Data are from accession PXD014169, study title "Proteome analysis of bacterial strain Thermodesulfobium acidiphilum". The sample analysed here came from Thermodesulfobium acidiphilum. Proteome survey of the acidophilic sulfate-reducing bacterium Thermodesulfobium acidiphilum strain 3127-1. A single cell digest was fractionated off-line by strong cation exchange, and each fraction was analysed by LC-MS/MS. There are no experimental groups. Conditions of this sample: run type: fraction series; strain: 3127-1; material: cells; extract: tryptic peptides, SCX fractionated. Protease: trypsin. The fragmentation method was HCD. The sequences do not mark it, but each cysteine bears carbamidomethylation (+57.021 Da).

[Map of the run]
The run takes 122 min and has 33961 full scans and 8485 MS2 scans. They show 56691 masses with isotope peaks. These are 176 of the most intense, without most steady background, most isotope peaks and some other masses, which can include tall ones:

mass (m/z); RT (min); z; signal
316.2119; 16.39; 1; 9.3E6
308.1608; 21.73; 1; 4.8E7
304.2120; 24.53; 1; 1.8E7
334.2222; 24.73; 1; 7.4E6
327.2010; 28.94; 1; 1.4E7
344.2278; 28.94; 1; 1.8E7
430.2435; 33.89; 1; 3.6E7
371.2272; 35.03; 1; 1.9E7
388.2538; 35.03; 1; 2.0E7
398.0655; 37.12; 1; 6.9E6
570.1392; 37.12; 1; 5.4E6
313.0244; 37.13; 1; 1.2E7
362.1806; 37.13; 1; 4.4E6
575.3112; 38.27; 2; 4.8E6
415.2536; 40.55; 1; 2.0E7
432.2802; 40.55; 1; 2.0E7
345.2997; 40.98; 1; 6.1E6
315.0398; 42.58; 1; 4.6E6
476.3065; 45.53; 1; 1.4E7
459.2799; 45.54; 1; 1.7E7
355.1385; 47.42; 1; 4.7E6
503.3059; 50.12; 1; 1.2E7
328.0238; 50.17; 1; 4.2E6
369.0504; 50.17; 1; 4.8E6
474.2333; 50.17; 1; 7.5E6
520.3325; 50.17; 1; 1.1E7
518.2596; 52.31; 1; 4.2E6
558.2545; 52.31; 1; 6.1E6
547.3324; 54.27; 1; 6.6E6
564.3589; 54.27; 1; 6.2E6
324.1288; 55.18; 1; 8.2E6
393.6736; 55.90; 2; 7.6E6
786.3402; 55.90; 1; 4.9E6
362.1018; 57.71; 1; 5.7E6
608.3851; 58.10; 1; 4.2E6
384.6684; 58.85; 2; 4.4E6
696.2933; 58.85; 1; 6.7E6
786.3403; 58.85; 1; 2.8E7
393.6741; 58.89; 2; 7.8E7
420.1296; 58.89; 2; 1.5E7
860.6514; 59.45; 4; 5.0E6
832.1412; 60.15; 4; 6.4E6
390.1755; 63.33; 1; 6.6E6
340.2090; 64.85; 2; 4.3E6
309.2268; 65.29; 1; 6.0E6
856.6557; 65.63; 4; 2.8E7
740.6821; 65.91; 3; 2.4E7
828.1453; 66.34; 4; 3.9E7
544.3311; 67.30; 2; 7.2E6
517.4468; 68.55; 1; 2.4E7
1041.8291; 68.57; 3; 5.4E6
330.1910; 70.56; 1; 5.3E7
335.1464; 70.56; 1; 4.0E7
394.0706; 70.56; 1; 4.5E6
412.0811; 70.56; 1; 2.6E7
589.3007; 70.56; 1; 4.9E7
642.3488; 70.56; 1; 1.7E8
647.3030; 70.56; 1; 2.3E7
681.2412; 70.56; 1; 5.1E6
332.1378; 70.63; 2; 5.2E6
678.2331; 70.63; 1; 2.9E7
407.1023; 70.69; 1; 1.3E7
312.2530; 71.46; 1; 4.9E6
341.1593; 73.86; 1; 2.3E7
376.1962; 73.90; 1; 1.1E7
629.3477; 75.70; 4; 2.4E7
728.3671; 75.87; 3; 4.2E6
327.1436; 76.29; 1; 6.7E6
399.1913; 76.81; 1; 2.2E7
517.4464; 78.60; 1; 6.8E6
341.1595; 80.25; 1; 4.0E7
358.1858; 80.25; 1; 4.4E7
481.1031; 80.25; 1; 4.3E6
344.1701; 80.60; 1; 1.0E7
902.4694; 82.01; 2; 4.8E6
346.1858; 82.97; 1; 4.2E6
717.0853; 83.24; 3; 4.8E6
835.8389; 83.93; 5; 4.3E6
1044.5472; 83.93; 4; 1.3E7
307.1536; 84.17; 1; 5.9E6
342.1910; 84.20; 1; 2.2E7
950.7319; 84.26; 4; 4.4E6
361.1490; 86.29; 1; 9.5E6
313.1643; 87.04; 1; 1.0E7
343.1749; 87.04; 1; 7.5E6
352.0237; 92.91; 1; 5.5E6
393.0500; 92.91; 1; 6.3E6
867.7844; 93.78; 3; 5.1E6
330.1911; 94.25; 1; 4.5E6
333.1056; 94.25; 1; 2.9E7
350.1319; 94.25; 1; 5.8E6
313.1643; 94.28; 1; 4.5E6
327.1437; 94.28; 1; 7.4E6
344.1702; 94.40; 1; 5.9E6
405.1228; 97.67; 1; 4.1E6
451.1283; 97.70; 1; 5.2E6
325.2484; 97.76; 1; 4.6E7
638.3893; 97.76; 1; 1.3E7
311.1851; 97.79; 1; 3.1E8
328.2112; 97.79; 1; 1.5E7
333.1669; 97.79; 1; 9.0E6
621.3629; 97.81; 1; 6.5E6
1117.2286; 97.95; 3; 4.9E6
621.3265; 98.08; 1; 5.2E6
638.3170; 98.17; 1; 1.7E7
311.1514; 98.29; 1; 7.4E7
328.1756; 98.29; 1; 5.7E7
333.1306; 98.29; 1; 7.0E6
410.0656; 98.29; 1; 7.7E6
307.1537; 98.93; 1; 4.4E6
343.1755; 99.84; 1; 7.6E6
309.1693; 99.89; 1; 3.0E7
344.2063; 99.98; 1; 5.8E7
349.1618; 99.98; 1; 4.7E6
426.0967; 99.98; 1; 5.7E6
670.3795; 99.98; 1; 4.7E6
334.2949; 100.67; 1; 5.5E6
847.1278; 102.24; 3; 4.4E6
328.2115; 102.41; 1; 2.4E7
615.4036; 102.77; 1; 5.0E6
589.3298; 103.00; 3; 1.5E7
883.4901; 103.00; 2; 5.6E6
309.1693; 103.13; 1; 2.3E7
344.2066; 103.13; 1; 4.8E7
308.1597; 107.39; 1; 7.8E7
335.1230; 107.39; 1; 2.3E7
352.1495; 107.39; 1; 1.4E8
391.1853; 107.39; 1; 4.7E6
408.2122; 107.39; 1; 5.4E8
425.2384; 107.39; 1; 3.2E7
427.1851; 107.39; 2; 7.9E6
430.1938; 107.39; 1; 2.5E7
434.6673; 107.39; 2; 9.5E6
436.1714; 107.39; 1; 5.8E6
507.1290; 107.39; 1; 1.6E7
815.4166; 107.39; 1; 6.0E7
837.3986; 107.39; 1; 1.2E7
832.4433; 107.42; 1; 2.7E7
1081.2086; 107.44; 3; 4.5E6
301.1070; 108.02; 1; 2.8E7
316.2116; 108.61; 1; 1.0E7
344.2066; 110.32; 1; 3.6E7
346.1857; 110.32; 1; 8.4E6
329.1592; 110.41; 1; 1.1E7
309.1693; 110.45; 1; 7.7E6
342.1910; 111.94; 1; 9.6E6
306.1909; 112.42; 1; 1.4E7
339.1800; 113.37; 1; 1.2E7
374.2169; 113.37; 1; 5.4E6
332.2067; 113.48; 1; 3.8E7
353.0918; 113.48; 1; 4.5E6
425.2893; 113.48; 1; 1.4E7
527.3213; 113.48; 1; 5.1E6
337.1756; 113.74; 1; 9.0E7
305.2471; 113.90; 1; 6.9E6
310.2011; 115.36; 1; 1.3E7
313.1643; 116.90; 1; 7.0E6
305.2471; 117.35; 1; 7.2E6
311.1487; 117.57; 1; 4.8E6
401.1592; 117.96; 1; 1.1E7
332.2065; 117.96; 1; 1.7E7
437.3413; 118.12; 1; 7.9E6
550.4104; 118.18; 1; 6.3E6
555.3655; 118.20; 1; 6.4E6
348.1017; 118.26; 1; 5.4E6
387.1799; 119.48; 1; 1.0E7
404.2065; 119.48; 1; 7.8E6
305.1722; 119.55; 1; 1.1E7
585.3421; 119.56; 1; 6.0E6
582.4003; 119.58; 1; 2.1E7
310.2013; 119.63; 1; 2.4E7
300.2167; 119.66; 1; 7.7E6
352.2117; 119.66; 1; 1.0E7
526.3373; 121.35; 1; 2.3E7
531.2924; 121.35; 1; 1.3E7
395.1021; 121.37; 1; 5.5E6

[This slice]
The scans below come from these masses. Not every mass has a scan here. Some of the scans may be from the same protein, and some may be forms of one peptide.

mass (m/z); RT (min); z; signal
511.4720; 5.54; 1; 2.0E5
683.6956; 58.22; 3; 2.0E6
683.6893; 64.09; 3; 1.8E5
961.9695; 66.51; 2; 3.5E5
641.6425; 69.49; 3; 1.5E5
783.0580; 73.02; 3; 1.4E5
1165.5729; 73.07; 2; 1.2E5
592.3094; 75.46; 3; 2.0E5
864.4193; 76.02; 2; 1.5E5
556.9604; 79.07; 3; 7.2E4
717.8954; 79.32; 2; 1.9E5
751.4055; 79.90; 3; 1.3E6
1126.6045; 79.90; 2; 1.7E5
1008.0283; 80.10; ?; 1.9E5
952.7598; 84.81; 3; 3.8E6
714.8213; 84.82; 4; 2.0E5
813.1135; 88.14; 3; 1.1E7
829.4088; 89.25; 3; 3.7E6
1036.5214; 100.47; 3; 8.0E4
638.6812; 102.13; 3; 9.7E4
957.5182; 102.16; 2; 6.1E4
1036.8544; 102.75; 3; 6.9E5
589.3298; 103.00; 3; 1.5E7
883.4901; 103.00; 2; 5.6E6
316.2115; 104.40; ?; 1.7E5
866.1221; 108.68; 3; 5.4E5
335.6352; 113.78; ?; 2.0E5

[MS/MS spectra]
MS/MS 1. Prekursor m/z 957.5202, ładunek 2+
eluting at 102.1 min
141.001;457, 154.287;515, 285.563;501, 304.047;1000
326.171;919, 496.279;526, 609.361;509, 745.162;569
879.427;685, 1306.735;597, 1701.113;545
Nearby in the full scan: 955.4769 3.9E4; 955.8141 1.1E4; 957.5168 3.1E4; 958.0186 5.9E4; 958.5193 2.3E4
Top hit: PLDVALVLDVPFEDLMK (0.90)
From: Adenylate kinase (adk, A0A2R4W2F9)
Matched peaks: 326.171 = b3 | 496.279 = b5 | 609.361 = b6 | 879.427 = y7

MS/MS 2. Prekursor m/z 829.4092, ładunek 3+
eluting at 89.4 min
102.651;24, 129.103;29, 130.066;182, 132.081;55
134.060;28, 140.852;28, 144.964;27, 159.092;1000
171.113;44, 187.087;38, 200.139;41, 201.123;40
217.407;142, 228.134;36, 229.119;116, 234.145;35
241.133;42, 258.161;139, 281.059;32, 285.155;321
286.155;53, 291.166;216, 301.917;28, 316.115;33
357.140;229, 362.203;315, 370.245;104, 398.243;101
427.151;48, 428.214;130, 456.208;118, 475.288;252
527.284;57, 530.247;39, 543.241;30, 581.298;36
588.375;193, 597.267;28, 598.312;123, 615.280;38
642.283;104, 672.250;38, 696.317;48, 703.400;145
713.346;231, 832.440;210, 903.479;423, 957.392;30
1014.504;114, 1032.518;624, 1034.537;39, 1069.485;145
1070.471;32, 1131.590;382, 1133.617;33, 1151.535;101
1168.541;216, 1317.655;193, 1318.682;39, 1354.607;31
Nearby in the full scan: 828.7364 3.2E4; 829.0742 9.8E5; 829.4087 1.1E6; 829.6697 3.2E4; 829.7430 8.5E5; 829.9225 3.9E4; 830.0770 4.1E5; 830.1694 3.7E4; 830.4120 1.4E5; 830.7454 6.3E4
Top hit: VANIEADPSGDVWVEAEDILAGSK as its M+1 isotope (0.99)
From: Putative adenylylsulfate reductase-associated electron transfer protein QmoA (TDSAC_1569, A0A2R4W2B2)
Matched peaks: 129.103 = y1-H2O | 159.092 = imm W | 171.113 = b2 | 200.139 = internal NI-CO | 201.123 = internal VE-CO | 228.134 = internal NI | 229.119 = internal VE | 234.145 = y2 | 258.161 = internal VW-CO | 285.155 = b3 | 286.155 = internal VW | 291.166 = y3 | 316.115 = internal EAD | 357.140 = internal DPSG | 362.203 = y4 | 370.245 = a4 | 398.243 = b4 | 428.214 = internal ANIE | 456.208 = internal PSGDV | 475.288 = y5 | 527.284 = b5 | 581.298 = b6-NH3 | 588.375 = y6 | 598.312 = b6 | 696.317 = b7-NH3 | 703.400 = y7 | 713.346 = b7 | 832.440 = y8 | 903.479 = y9 | 1014.504 = y10-H2O | 1032.518 = y10 | 1069.485 = b11 | 1131.590 = y11 | 1151.535 = b12-NH3 | 1168.541 = b12 | 1317.655 = y12

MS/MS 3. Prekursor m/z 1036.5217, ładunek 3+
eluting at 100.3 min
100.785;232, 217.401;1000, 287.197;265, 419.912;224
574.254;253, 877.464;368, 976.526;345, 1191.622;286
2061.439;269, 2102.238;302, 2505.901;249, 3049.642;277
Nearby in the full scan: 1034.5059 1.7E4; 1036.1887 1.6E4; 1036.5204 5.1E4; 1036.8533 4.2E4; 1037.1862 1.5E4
Top hit: TPDGFIEPESLPDGIYLAGSAVMPFDVIR as its M+1 isotope (0.60)
From: Putative adenylylsulfate reductase-associated electron transfer protein QmoA (TDSAC_1569, A0A2R4W2B2), if the peptide is right
Matched peaks: 877.464 = y7 | 976.526 = y8 | 1191.622 = y11

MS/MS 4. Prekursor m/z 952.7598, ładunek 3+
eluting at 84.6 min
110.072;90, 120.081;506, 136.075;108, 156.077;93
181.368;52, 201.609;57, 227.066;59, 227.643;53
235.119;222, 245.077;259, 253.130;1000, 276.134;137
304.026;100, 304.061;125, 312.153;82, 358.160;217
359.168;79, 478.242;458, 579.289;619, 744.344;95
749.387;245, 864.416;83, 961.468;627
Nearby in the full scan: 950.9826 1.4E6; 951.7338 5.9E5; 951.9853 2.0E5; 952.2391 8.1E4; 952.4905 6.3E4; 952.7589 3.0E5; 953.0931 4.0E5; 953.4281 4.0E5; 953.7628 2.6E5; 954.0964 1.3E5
Top hit: EDIFQTAYFDTFSTDNPDGITPQPH (0.90)
From: F420-non-reducing hydrogenase subunit G (TDSAC_1305, A0A2R4W1Q7)
Matched peaks: 110.072 = imm H | 120.081 = imm F | 136.075 = imm Y | 156.077 = y1 | 227.066 = b2-H2O | 235.119 = y2-H2O | 245.077 = b2 | 253.130 = y2 | 276.134 = internal FQ | 358.160 = b3 | 478.242 = y4 | 579.289 = y5 | 749.387 = y7 | 864.416 = y8 | 961.468 = y9

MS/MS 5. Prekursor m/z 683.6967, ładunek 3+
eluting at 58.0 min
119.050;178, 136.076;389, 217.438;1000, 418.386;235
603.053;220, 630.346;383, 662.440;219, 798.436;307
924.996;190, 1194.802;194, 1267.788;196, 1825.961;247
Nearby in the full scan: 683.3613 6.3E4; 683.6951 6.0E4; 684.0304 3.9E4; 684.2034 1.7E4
Top hit: KNDVLAAFYVEPAPGTDIK as its M+1 isotope (0.60)
From: Ribulose 1,5-bisphosphate carboxylase large subunit (TDSAC_0401, A0A2R4VZ18), if the peptide is right
Matched peaks: 136.076 = imm Y | 630.346 = y6 | 798.436 = y8

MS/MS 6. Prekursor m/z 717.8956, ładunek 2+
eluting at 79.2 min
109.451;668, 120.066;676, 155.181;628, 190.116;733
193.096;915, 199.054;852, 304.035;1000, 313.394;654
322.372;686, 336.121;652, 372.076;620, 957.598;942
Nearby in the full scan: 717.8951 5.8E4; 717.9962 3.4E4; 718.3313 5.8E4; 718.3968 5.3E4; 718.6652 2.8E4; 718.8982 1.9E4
Top hit: GYDAALAVITALEK (0.50)
From: Amino acid/amide ABC transporter substrate-binding protein, HAAT family (TDSAC_0233, A0A2R4VYK6), if the peptide is right
Matched peaks: 193.096 = a2 | 336.121 = b3 | 957.598 = y9

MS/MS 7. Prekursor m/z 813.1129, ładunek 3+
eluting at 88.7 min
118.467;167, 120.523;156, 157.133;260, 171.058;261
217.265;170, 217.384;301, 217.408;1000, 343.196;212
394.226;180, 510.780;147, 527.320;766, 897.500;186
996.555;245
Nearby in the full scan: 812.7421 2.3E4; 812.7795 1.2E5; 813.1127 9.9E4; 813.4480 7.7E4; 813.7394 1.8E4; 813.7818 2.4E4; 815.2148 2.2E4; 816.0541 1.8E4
Top hit: AISAIASILDNEELVEQIPSPVK as its M+1 isotope (0.60)
From: F420-non-reducing hydrogenase subunit G (TDSAC_1305, A0A2R4W1Q7), if the peptide is right
Matched peaks: 157.133 = a2 | 343.196 = b4 | 527.320 = b6 | 897.500 = y8 | 996.555 = y9

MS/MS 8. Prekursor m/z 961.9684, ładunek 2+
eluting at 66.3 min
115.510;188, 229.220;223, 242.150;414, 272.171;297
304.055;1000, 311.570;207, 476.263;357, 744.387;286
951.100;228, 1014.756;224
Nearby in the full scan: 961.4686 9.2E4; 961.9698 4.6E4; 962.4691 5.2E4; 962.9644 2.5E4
Top hit: LQEADTENGFILDGFPR as its M+1 isotope (0.60)
From: Adenylate kinase (adk, A0A2R4W2F9), if the peptide is right
Matched peaks: 242.150 = b2 | 272.171 = y2 | 476.263 = y4

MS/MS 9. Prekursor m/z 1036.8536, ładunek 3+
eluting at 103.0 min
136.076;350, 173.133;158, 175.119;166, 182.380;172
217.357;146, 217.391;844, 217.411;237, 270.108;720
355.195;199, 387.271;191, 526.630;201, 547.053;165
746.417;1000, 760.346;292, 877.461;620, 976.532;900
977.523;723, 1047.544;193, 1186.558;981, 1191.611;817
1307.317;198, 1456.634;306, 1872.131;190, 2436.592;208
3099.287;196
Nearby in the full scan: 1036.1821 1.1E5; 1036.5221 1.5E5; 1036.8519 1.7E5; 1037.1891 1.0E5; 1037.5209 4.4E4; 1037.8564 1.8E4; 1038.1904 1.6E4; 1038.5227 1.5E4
Top hit: TPDGFIEPESLPDGIYLAGSAVMPFDVIR as its M+2 isotope (0.90)
From: Putative adenylylsulfate reductase-associated electron transfer protein QmoA (TDSAC_1569, A0A2R4W2B2)
Matched peaks: 136.076 = imm Y | 175.119 = y1 | 270.108 = internal PDG | 387.271 = y3 | 746.417 = y6 | 760.346 = b7 | 877.461 = y7 | 976.532 = y8 | 1186.558 = b11 | 1191.611 = y11

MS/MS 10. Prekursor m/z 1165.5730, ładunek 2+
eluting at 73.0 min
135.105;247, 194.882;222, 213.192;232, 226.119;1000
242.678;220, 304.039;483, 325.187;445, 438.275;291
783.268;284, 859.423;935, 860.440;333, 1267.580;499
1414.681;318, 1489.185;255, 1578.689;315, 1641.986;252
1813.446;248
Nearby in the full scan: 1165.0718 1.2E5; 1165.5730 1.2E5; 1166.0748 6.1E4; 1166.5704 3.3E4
Top hit: SLNPQVIYFGGMYPEAGQMVK as its M+1 isotope (0.60)
From: Amino acid/amide ABC transporter substrate-binding protein, HAAT family (TDSAC_0233, A0A2R4VYK6), if the peptide is right
Matched peaks: 325.187 = internal LNP | 859.423 = y8 | 1267.580 = y12

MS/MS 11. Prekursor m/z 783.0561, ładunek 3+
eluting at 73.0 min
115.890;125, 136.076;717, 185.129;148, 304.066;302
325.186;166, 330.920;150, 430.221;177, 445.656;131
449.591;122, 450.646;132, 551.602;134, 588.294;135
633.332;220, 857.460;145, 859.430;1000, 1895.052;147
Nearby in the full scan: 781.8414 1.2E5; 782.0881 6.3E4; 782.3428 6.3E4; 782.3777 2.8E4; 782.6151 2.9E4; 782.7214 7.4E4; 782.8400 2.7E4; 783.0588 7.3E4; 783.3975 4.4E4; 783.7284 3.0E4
Top hit: SLNPQVIYFGGM[+15.9949]YPEAGQMVK as its M+2 isotope (0.50)
From: Amino acid/amide ABC transporter substrate-binding protein, HAAT family (TDSAC_0233, A0A2R4VYK6), if the peptide is right
Matched peaks: 136.076 = imm Y | 325.186 = internal LNP | 430.221 = y8++ | 633.332 = y6 | 859.430 = y8

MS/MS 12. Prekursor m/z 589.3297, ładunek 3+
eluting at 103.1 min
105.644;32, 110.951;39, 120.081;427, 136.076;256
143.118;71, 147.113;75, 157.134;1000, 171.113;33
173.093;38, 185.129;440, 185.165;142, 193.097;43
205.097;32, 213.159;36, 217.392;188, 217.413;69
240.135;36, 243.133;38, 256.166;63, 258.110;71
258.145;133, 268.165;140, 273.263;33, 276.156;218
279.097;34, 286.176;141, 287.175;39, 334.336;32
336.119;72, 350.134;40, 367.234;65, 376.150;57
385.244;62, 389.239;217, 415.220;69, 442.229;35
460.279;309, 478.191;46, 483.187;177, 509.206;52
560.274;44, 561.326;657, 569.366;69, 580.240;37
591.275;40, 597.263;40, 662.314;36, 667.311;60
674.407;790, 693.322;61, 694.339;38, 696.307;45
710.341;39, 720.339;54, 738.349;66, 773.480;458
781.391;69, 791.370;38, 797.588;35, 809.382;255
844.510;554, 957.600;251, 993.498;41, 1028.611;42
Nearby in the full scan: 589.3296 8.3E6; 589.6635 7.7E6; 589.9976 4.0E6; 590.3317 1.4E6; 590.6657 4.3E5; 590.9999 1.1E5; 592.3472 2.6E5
Top hit: ALFGYDAALAVITALEK (0.99)
From: Amino acid/amide ABC transporter substrate-binding protein, HAAT family (TDSAC_0233, A0A2R4VYK6)
Matched peaks: 120.081 = imm F | 136.076 = imm Y | 143.118 = internal AV-CO | 147.113 = y1 | 157.134 = a2 | 171.113 = internal AV | 173.093 = internal TA | 185.129 = b2 | 185.165 = internal VI-CO | 205.097 = internal FG | 213.159 = internal VI | 243.133 = internal LE | 256.166 = internal AAL | 258.110 = internal DAA | 258.145 = y2-H2O | 268.165 = internal ITA-H2O | 276.156 = y2 | 279.097 = internal YD | 286.176 = internal ITA | 336.119 = internal GYD | 350.134 = internal YDA | 385.244 = internal AVIT | 389.239 = y3 | 415.220 = internal TALE | 460.279 = y4 | 483.187 = internal FGYD | 561.326 = y5 | 667.311 = b6 | 674.407 = y6 | 720.339 = b7-H2O | 738.349 = b7 | 773.480 = y7 | 781.391 = a8 | 791.370 = b8-H2O | 809.382 = b8 | 844.510 = y8 | 957.600 = y9 | 993.498 = b10

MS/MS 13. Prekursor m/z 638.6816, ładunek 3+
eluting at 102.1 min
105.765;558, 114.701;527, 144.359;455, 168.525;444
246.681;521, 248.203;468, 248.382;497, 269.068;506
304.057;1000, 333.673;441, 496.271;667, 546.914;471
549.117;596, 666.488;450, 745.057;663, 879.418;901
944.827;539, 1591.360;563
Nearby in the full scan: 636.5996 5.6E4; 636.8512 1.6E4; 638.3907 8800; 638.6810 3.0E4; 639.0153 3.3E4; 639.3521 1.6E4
Top hit: PLDVALVLDVPFEDLMK (0.25)
From: Adenylate kinase (adk, A0A2R4W2F9), if the peptide is right
Matched peaks: 496.271 = b5 | 879.418 = y7

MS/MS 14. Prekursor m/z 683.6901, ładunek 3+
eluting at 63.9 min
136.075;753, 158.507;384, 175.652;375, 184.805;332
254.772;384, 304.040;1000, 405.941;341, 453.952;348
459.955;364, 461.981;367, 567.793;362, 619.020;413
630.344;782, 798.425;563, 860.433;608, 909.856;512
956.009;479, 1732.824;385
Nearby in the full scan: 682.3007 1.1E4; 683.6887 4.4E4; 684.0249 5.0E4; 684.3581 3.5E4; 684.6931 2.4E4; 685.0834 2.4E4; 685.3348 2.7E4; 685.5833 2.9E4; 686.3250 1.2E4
Top hit: KN[+0.9840]DVLAAFYVEPAPGTDIK (0.40)
From: Ribulose 1,5-bisphosphate carboxylase large subunit (TDSAC_0401, A0A2R4VZ18), if the peptide is right
Matched peaks: 136.075 = imm Y | 630.344 = y6 | 798.425 = y8

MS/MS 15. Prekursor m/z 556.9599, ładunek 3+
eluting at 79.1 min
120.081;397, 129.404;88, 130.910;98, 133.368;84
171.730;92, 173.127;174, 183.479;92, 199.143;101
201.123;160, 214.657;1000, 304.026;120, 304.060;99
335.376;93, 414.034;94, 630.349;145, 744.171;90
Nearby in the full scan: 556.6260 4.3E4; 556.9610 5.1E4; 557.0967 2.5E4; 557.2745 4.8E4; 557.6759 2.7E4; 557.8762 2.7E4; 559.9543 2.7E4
Top hit: SLVVVDDYFENVLR as its M+1 isotope (0.60)
From: Large ribosomal subunit protein uL4 (rplD, A0A2R4VZ95), if the peptide is right
Matched peaks: 120.081 = imm F | 173.127 = a2 | 201.123 = b2 | 630.349 = y5

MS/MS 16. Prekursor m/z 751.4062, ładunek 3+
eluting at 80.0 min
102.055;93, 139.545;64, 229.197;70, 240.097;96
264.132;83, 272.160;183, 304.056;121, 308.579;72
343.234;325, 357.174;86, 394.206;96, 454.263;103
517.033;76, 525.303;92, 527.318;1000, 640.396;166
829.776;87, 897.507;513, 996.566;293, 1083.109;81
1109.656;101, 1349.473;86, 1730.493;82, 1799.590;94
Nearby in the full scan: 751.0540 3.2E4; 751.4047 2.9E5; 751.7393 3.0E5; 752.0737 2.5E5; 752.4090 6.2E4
Top hit: SAIASILDNEELVEQIPSPVK (0.90)
From: F420-non-reducing hydrogenase subunit G (TDSAC_1305, A0A2R4W1Q7)
Matched peaks: 102.055 = imm E | 272.160 = b3 | 343.234 = y3 | 357.174 = internal VEQ | 525.303 = b6-H2O | 527.318 = y5 | 640.396 = y6 | 897.507 = y8 | 996.566 = y9 | 1109.656 = y10

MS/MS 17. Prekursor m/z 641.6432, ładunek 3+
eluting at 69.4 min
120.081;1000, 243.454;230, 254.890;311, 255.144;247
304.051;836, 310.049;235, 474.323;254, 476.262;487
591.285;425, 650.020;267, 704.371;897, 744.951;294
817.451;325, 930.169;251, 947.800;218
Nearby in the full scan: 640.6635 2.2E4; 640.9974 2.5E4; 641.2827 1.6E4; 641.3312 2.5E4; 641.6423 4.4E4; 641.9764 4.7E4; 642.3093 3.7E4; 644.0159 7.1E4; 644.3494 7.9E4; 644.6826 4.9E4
Top hit: LQEADTEN[+0.9840]GFILDGFPR (0.80) / LQ[+0.9840]EADTENGFILDGFPR (0.10)
From: Adenylate kinase (adk, A0A2R4W2F9)
Matched peaks, taking the likeliest candidate: 120.081 = imm F | 255.144 = y2-NH3 | 476.262 = y4 | 591.285 = y5 | 704.371 = y6 | 817.451 = y7

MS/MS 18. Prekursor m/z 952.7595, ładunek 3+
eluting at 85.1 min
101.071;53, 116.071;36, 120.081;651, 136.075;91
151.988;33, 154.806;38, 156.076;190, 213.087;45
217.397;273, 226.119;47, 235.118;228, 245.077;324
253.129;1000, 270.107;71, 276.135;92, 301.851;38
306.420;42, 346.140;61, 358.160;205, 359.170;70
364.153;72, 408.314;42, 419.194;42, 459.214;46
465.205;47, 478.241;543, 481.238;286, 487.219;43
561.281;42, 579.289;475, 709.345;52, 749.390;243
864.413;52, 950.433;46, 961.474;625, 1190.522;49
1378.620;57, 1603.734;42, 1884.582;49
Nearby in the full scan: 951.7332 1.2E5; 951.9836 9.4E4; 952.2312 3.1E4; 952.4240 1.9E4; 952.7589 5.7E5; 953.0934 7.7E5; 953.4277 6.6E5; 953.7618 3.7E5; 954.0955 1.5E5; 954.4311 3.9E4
Same precursor as scan 4. Recurring here: that scan's b3, y1, y2, y4, y5, y7, y8 and y9.
Top hit: EDIFQTAYFDTFSTDNPDGITPQPH (0.90)
From: F420-non-reducing hydrogenase subunit G (TDSAC_1305, A0A2R4W1Q7)
Matched peaks: 101.071 = imm Q | 120.081 = imm F | 136.075 = imm Y | 156.076 = y1 | 213.087 = internal PD | 226.119 = internal PQ | 235.118 = y2-H2O | 245.077 = b2 | 253.129 = y2 | 270.107 = internal PDG | 276.135 = internal FQ | 358.160 = b3 | 478.241 = y4 | 481.238 = y9++ | 487.219 = b4-H2O | 561.281 = y5-H2O | 579.289 = y5 | 749.390 = y7 | 864.413 = y8 | 950.433 = b8-H2O | 961.474 = y9 | 1190.522 = y11 | 1378.620 = y13

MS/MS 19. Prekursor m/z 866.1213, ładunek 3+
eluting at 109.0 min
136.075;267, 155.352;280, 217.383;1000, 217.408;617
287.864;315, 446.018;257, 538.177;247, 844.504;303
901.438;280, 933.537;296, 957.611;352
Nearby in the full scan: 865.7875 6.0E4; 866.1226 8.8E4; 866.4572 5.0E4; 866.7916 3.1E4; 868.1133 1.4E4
Top hit: FGNPPGPYALFGYDAALAVITALEK as its M+1 isotope (0.60)
From: Amino acid/amide ABC transporter substrate-binding protein, HAAT family (TDSAC_0233, A0A2R4VYK6), if the peptide is right
Matched peaks: 136.075 = imm Y | 844.504 = y8 | 957.611 = y9

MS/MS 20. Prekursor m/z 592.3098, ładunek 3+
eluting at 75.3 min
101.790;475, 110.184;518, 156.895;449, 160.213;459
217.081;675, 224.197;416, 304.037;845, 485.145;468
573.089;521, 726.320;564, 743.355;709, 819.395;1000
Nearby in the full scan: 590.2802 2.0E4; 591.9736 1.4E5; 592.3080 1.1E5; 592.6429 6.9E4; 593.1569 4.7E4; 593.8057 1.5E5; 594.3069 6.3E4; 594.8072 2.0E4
Top hit: ITDNVEALVSEIDLDK as its M+1 isotope (0.60)
From: Heterodisulfide reductase subunit A (TDSAC_1309, A0A2R4W1R5), if the peptide is right
Matched peaks: 726.320 = b7-NH3 | 743.355 = b7 | 819.395 = y7

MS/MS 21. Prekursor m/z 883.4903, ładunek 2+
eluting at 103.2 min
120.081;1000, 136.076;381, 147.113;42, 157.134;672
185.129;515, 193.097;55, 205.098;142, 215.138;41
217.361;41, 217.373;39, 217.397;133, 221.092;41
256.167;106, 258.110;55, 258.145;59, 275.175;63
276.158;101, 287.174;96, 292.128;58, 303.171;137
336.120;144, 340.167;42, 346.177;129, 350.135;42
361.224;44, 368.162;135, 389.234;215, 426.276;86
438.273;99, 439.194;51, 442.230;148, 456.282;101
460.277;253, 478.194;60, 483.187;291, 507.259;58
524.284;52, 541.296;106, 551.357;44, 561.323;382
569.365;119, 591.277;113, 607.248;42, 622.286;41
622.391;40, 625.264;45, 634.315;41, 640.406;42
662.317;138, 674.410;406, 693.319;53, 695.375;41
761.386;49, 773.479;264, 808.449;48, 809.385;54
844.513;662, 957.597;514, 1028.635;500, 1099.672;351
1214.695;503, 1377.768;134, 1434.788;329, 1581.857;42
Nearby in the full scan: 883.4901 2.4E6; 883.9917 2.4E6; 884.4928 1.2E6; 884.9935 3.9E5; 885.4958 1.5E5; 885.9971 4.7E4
Same neutral mass as scan 12, at another charge and at about the same time. Recurring here: scan 12's y2, y3, y4, y5, y6, y7, y8 and y9.
Top hit: ALFGYDAALAVITALEK (0.99)
From: Amino acid/amide ABC transporter substrate-binding protein, HAAT family (TDSAC_0233, A0A2R4VYK6)
Matched peaks: 120.081 = imm F | 136.076 = imm Y | 147.113 = y1 | 157.134 = a2 | 185.129 = b2 | 193.097 = internal GY-CO | 205.098 = internal FG | 215.138 = internal IT | 221.092 = internal GY | 256.167 = internal AAL | 258.110 = internal DAA | 258.145 = y2-H2O | 276.158 = y2 | 336.120 = internal GYD | 350.135 = internal YDA | 368.162 = internal FGY | 389.234 = y3 | 460.277 = y4 | 483.187 = internal FGYD | 561.323 = y5 | 674.410 = y6 | 773.479 = y7 | 809.385 = b8 | 844.513 = y8 | 957.597 = y9 | 1028.635 = y10 | 1099.672 = y11 | 1214.695 = y12 | 1434.788 = y14 | 1581.857 = y15

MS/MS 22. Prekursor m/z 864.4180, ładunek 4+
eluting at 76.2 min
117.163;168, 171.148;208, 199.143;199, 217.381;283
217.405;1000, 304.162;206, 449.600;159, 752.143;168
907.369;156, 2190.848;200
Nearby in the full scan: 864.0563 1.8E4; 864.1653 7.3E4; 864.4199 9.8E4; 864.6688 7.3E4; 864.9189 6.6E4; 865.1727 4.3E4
Top hit: VVYESLVGGLDLVKDDENLTHQDFSNFDER as its M+1 isotope (0.60)
From: Ribulose 1,5-bisphosphate carboxylase large subunit (TDSAC_0401, A0A2R4VZ18), if the peptide is right
Matched peaks: 171.148 = a2 | 199.143 = b2 | 304.162 = y2

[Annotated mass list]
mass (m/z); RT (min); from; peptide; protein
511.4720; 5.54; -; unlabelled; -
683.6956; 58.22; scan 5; KNDVLAAFYVEPAPGTDIK as its M+1 isotope (uncertain); Ribulose 1,5-bisphosphate carboxylase large subunit (A0A2R4VZ18), if the peptide is right
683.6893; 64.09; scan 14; KN[+0.9840]DVLAAFYVEPAPGTDIK (only a guess); Ribulose 1,5-bisphosphate carboxylase large subunit (A0A2R4VZ18), if the peptide is right
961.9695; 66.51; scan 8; LQEADTENGFILDGFPR as its M+1 isotope (uncertain); adk, if the peptide is right
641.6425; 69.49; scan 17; LQEADTEN[+0.9840]GFILDGFPR (uncertain); adk
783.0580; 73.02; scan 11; SLNPQVIYFGGM[+15.9949]YPEAGQMVK as its M+2 isotope (uncertain); Amino acid/amide ABC transporter substrate-binding protein, HAAT family (A0A2R4VYK6), if the peptide is right
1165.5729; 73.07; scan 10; SLNPQVIYFGGMYPEAGQMVK as its M+1 isotope (uncertain); Amino acid/amide ABC transporter substrate-binding protein, HAAT family (A0A2R4VYK6), if the peptide is right
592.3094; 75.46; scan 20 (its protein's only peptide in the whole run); ITDNVEALVSEIDLDK as its M+1 isotope (uncertain); Heterodisulfide reductase subunit A (A0A2R4W1R5), if the peptide is right (rests on one peptide)
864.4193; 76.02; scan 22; VVYESLVGGLDLVKDDENLTHQDFSNFDER as its M+1 isotope (uncertain); Ribulose 1,5-bisphosphate carboxylase large subunit (A0A2R4VZ18), if the peptide is right
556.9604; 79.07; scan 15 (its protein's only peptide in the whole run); SLVVVDDYFENVLR as its M+1 isotope (uncertain); rplD, if the peptide is right (rests on one peptide)
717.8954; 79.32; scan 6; GYDAALAVITALEK (only a guess); Amino acid/amide ABC transporter substrate-binding protein, HAAT family (A0A2R4VYK6), if the peptide is right
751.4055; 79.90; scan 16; SAIASILDNEELVEQIPSPVK; F420-non-reducing hydrogenase subunit G (A0A2R4W1Q7)
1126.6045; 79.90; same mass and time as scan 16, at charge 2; SAIASILDNEELVEQIPSPVK; F420-non-reducing hydrogenase subunit G (A0A2R4W1Q7)
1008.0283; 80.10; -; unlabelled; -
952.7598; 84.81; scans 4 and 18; EDIFQTAYFDTFSTDNPDGITPQPH; F420-non-reducing hydrogenase subunit G (A0A2R4W1Q7)
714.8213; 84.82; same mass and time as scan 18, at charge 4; EDIFQTAYFDTFSTDNPDGITPQPH; F420-non-reducing hydrogenase subunit G (A0A2R4W1Q7)
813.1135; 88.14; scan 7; AISAIASILDNEELVEQIPSPVK as its M+1 isotope (uncertain); F420-non-reducing hydrogenase subunit G (A0A2R4W1Q7), if the peptide is right
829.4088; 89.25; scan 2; VANIEADPSGDVWVEAEDILAGSK as its M+1 isotope; Putative adenylylsulfate reductase-associated electron transfer protein QmoA (A0A2R4W2B2)
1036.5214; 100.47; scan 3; TPDGFIEPESLPDGIYLAGSAVMPFDVIR as its M+1 isotope (uncertain); Putative adenylylsulfate reductase-associated electron transfer protein QmoA (A0A2R4W2B2), if the peptide is right
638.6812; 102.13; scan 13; PLDVALVLDVPFEDLMK (only a guess); adk, if the peptide is right
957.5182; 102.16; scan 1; PLDVALVLDVPFEDLMK; adk
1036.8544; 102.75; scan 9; TPDGFIEPESLPDGIYLAGSAVMPFDVIR as its M+2 isotope; Putative adenylylsulfate reductase-associated electron transfer protein QmoA (A0A2R4W2B2)
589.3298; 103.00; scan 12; ALFGYDAALAVITALEK; Amino acid/amide ABC transporter substrate-binding protein, HAAT family (A0A2R4VYK6)
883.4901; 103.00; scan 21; ALFGYDAALAVITALEK; Amino acid/amide ABC transporter substrate-binding protein, HAAT family (A0A2R4VYK6)
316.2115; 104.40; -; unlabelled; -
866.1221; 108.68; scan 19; FGNPPGPYALFGYDAALAVITALEK as its M+1 isotope (uncertain); Amino acid/amide ABC transporter substrate-binding protein, HAAT family (A0A2R4VYK6), if the peptide is right
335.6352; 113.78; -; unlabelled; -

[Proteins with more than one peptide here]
- Scans 1 and 17: 2 peptides of Adenylate kinase (adk, A0A2R4W2F9). These scans cover residues 72-88 and 106-122 of its 216 residues. Scans 8 and 13 may belong here too.
- Scans 2 and 9: 2 peptides of Putative adenylylsulfate reductase-associated electron transfer protein QmoA (TDSAC_1569, A0A2R4W2B2). These scans cover residues 318-341 and 371-399 of its 420 residues. Scan 3 may belong here too.
- Scans 4, 16 and 18: 2 peptides of F420-non-reducing hydrogenase subunit G (TDSAC_1305, A0A2R4W1Q7). These scans cover residues 112-136 and 283-303 of its 322 residues. Scan 7 may belong here too.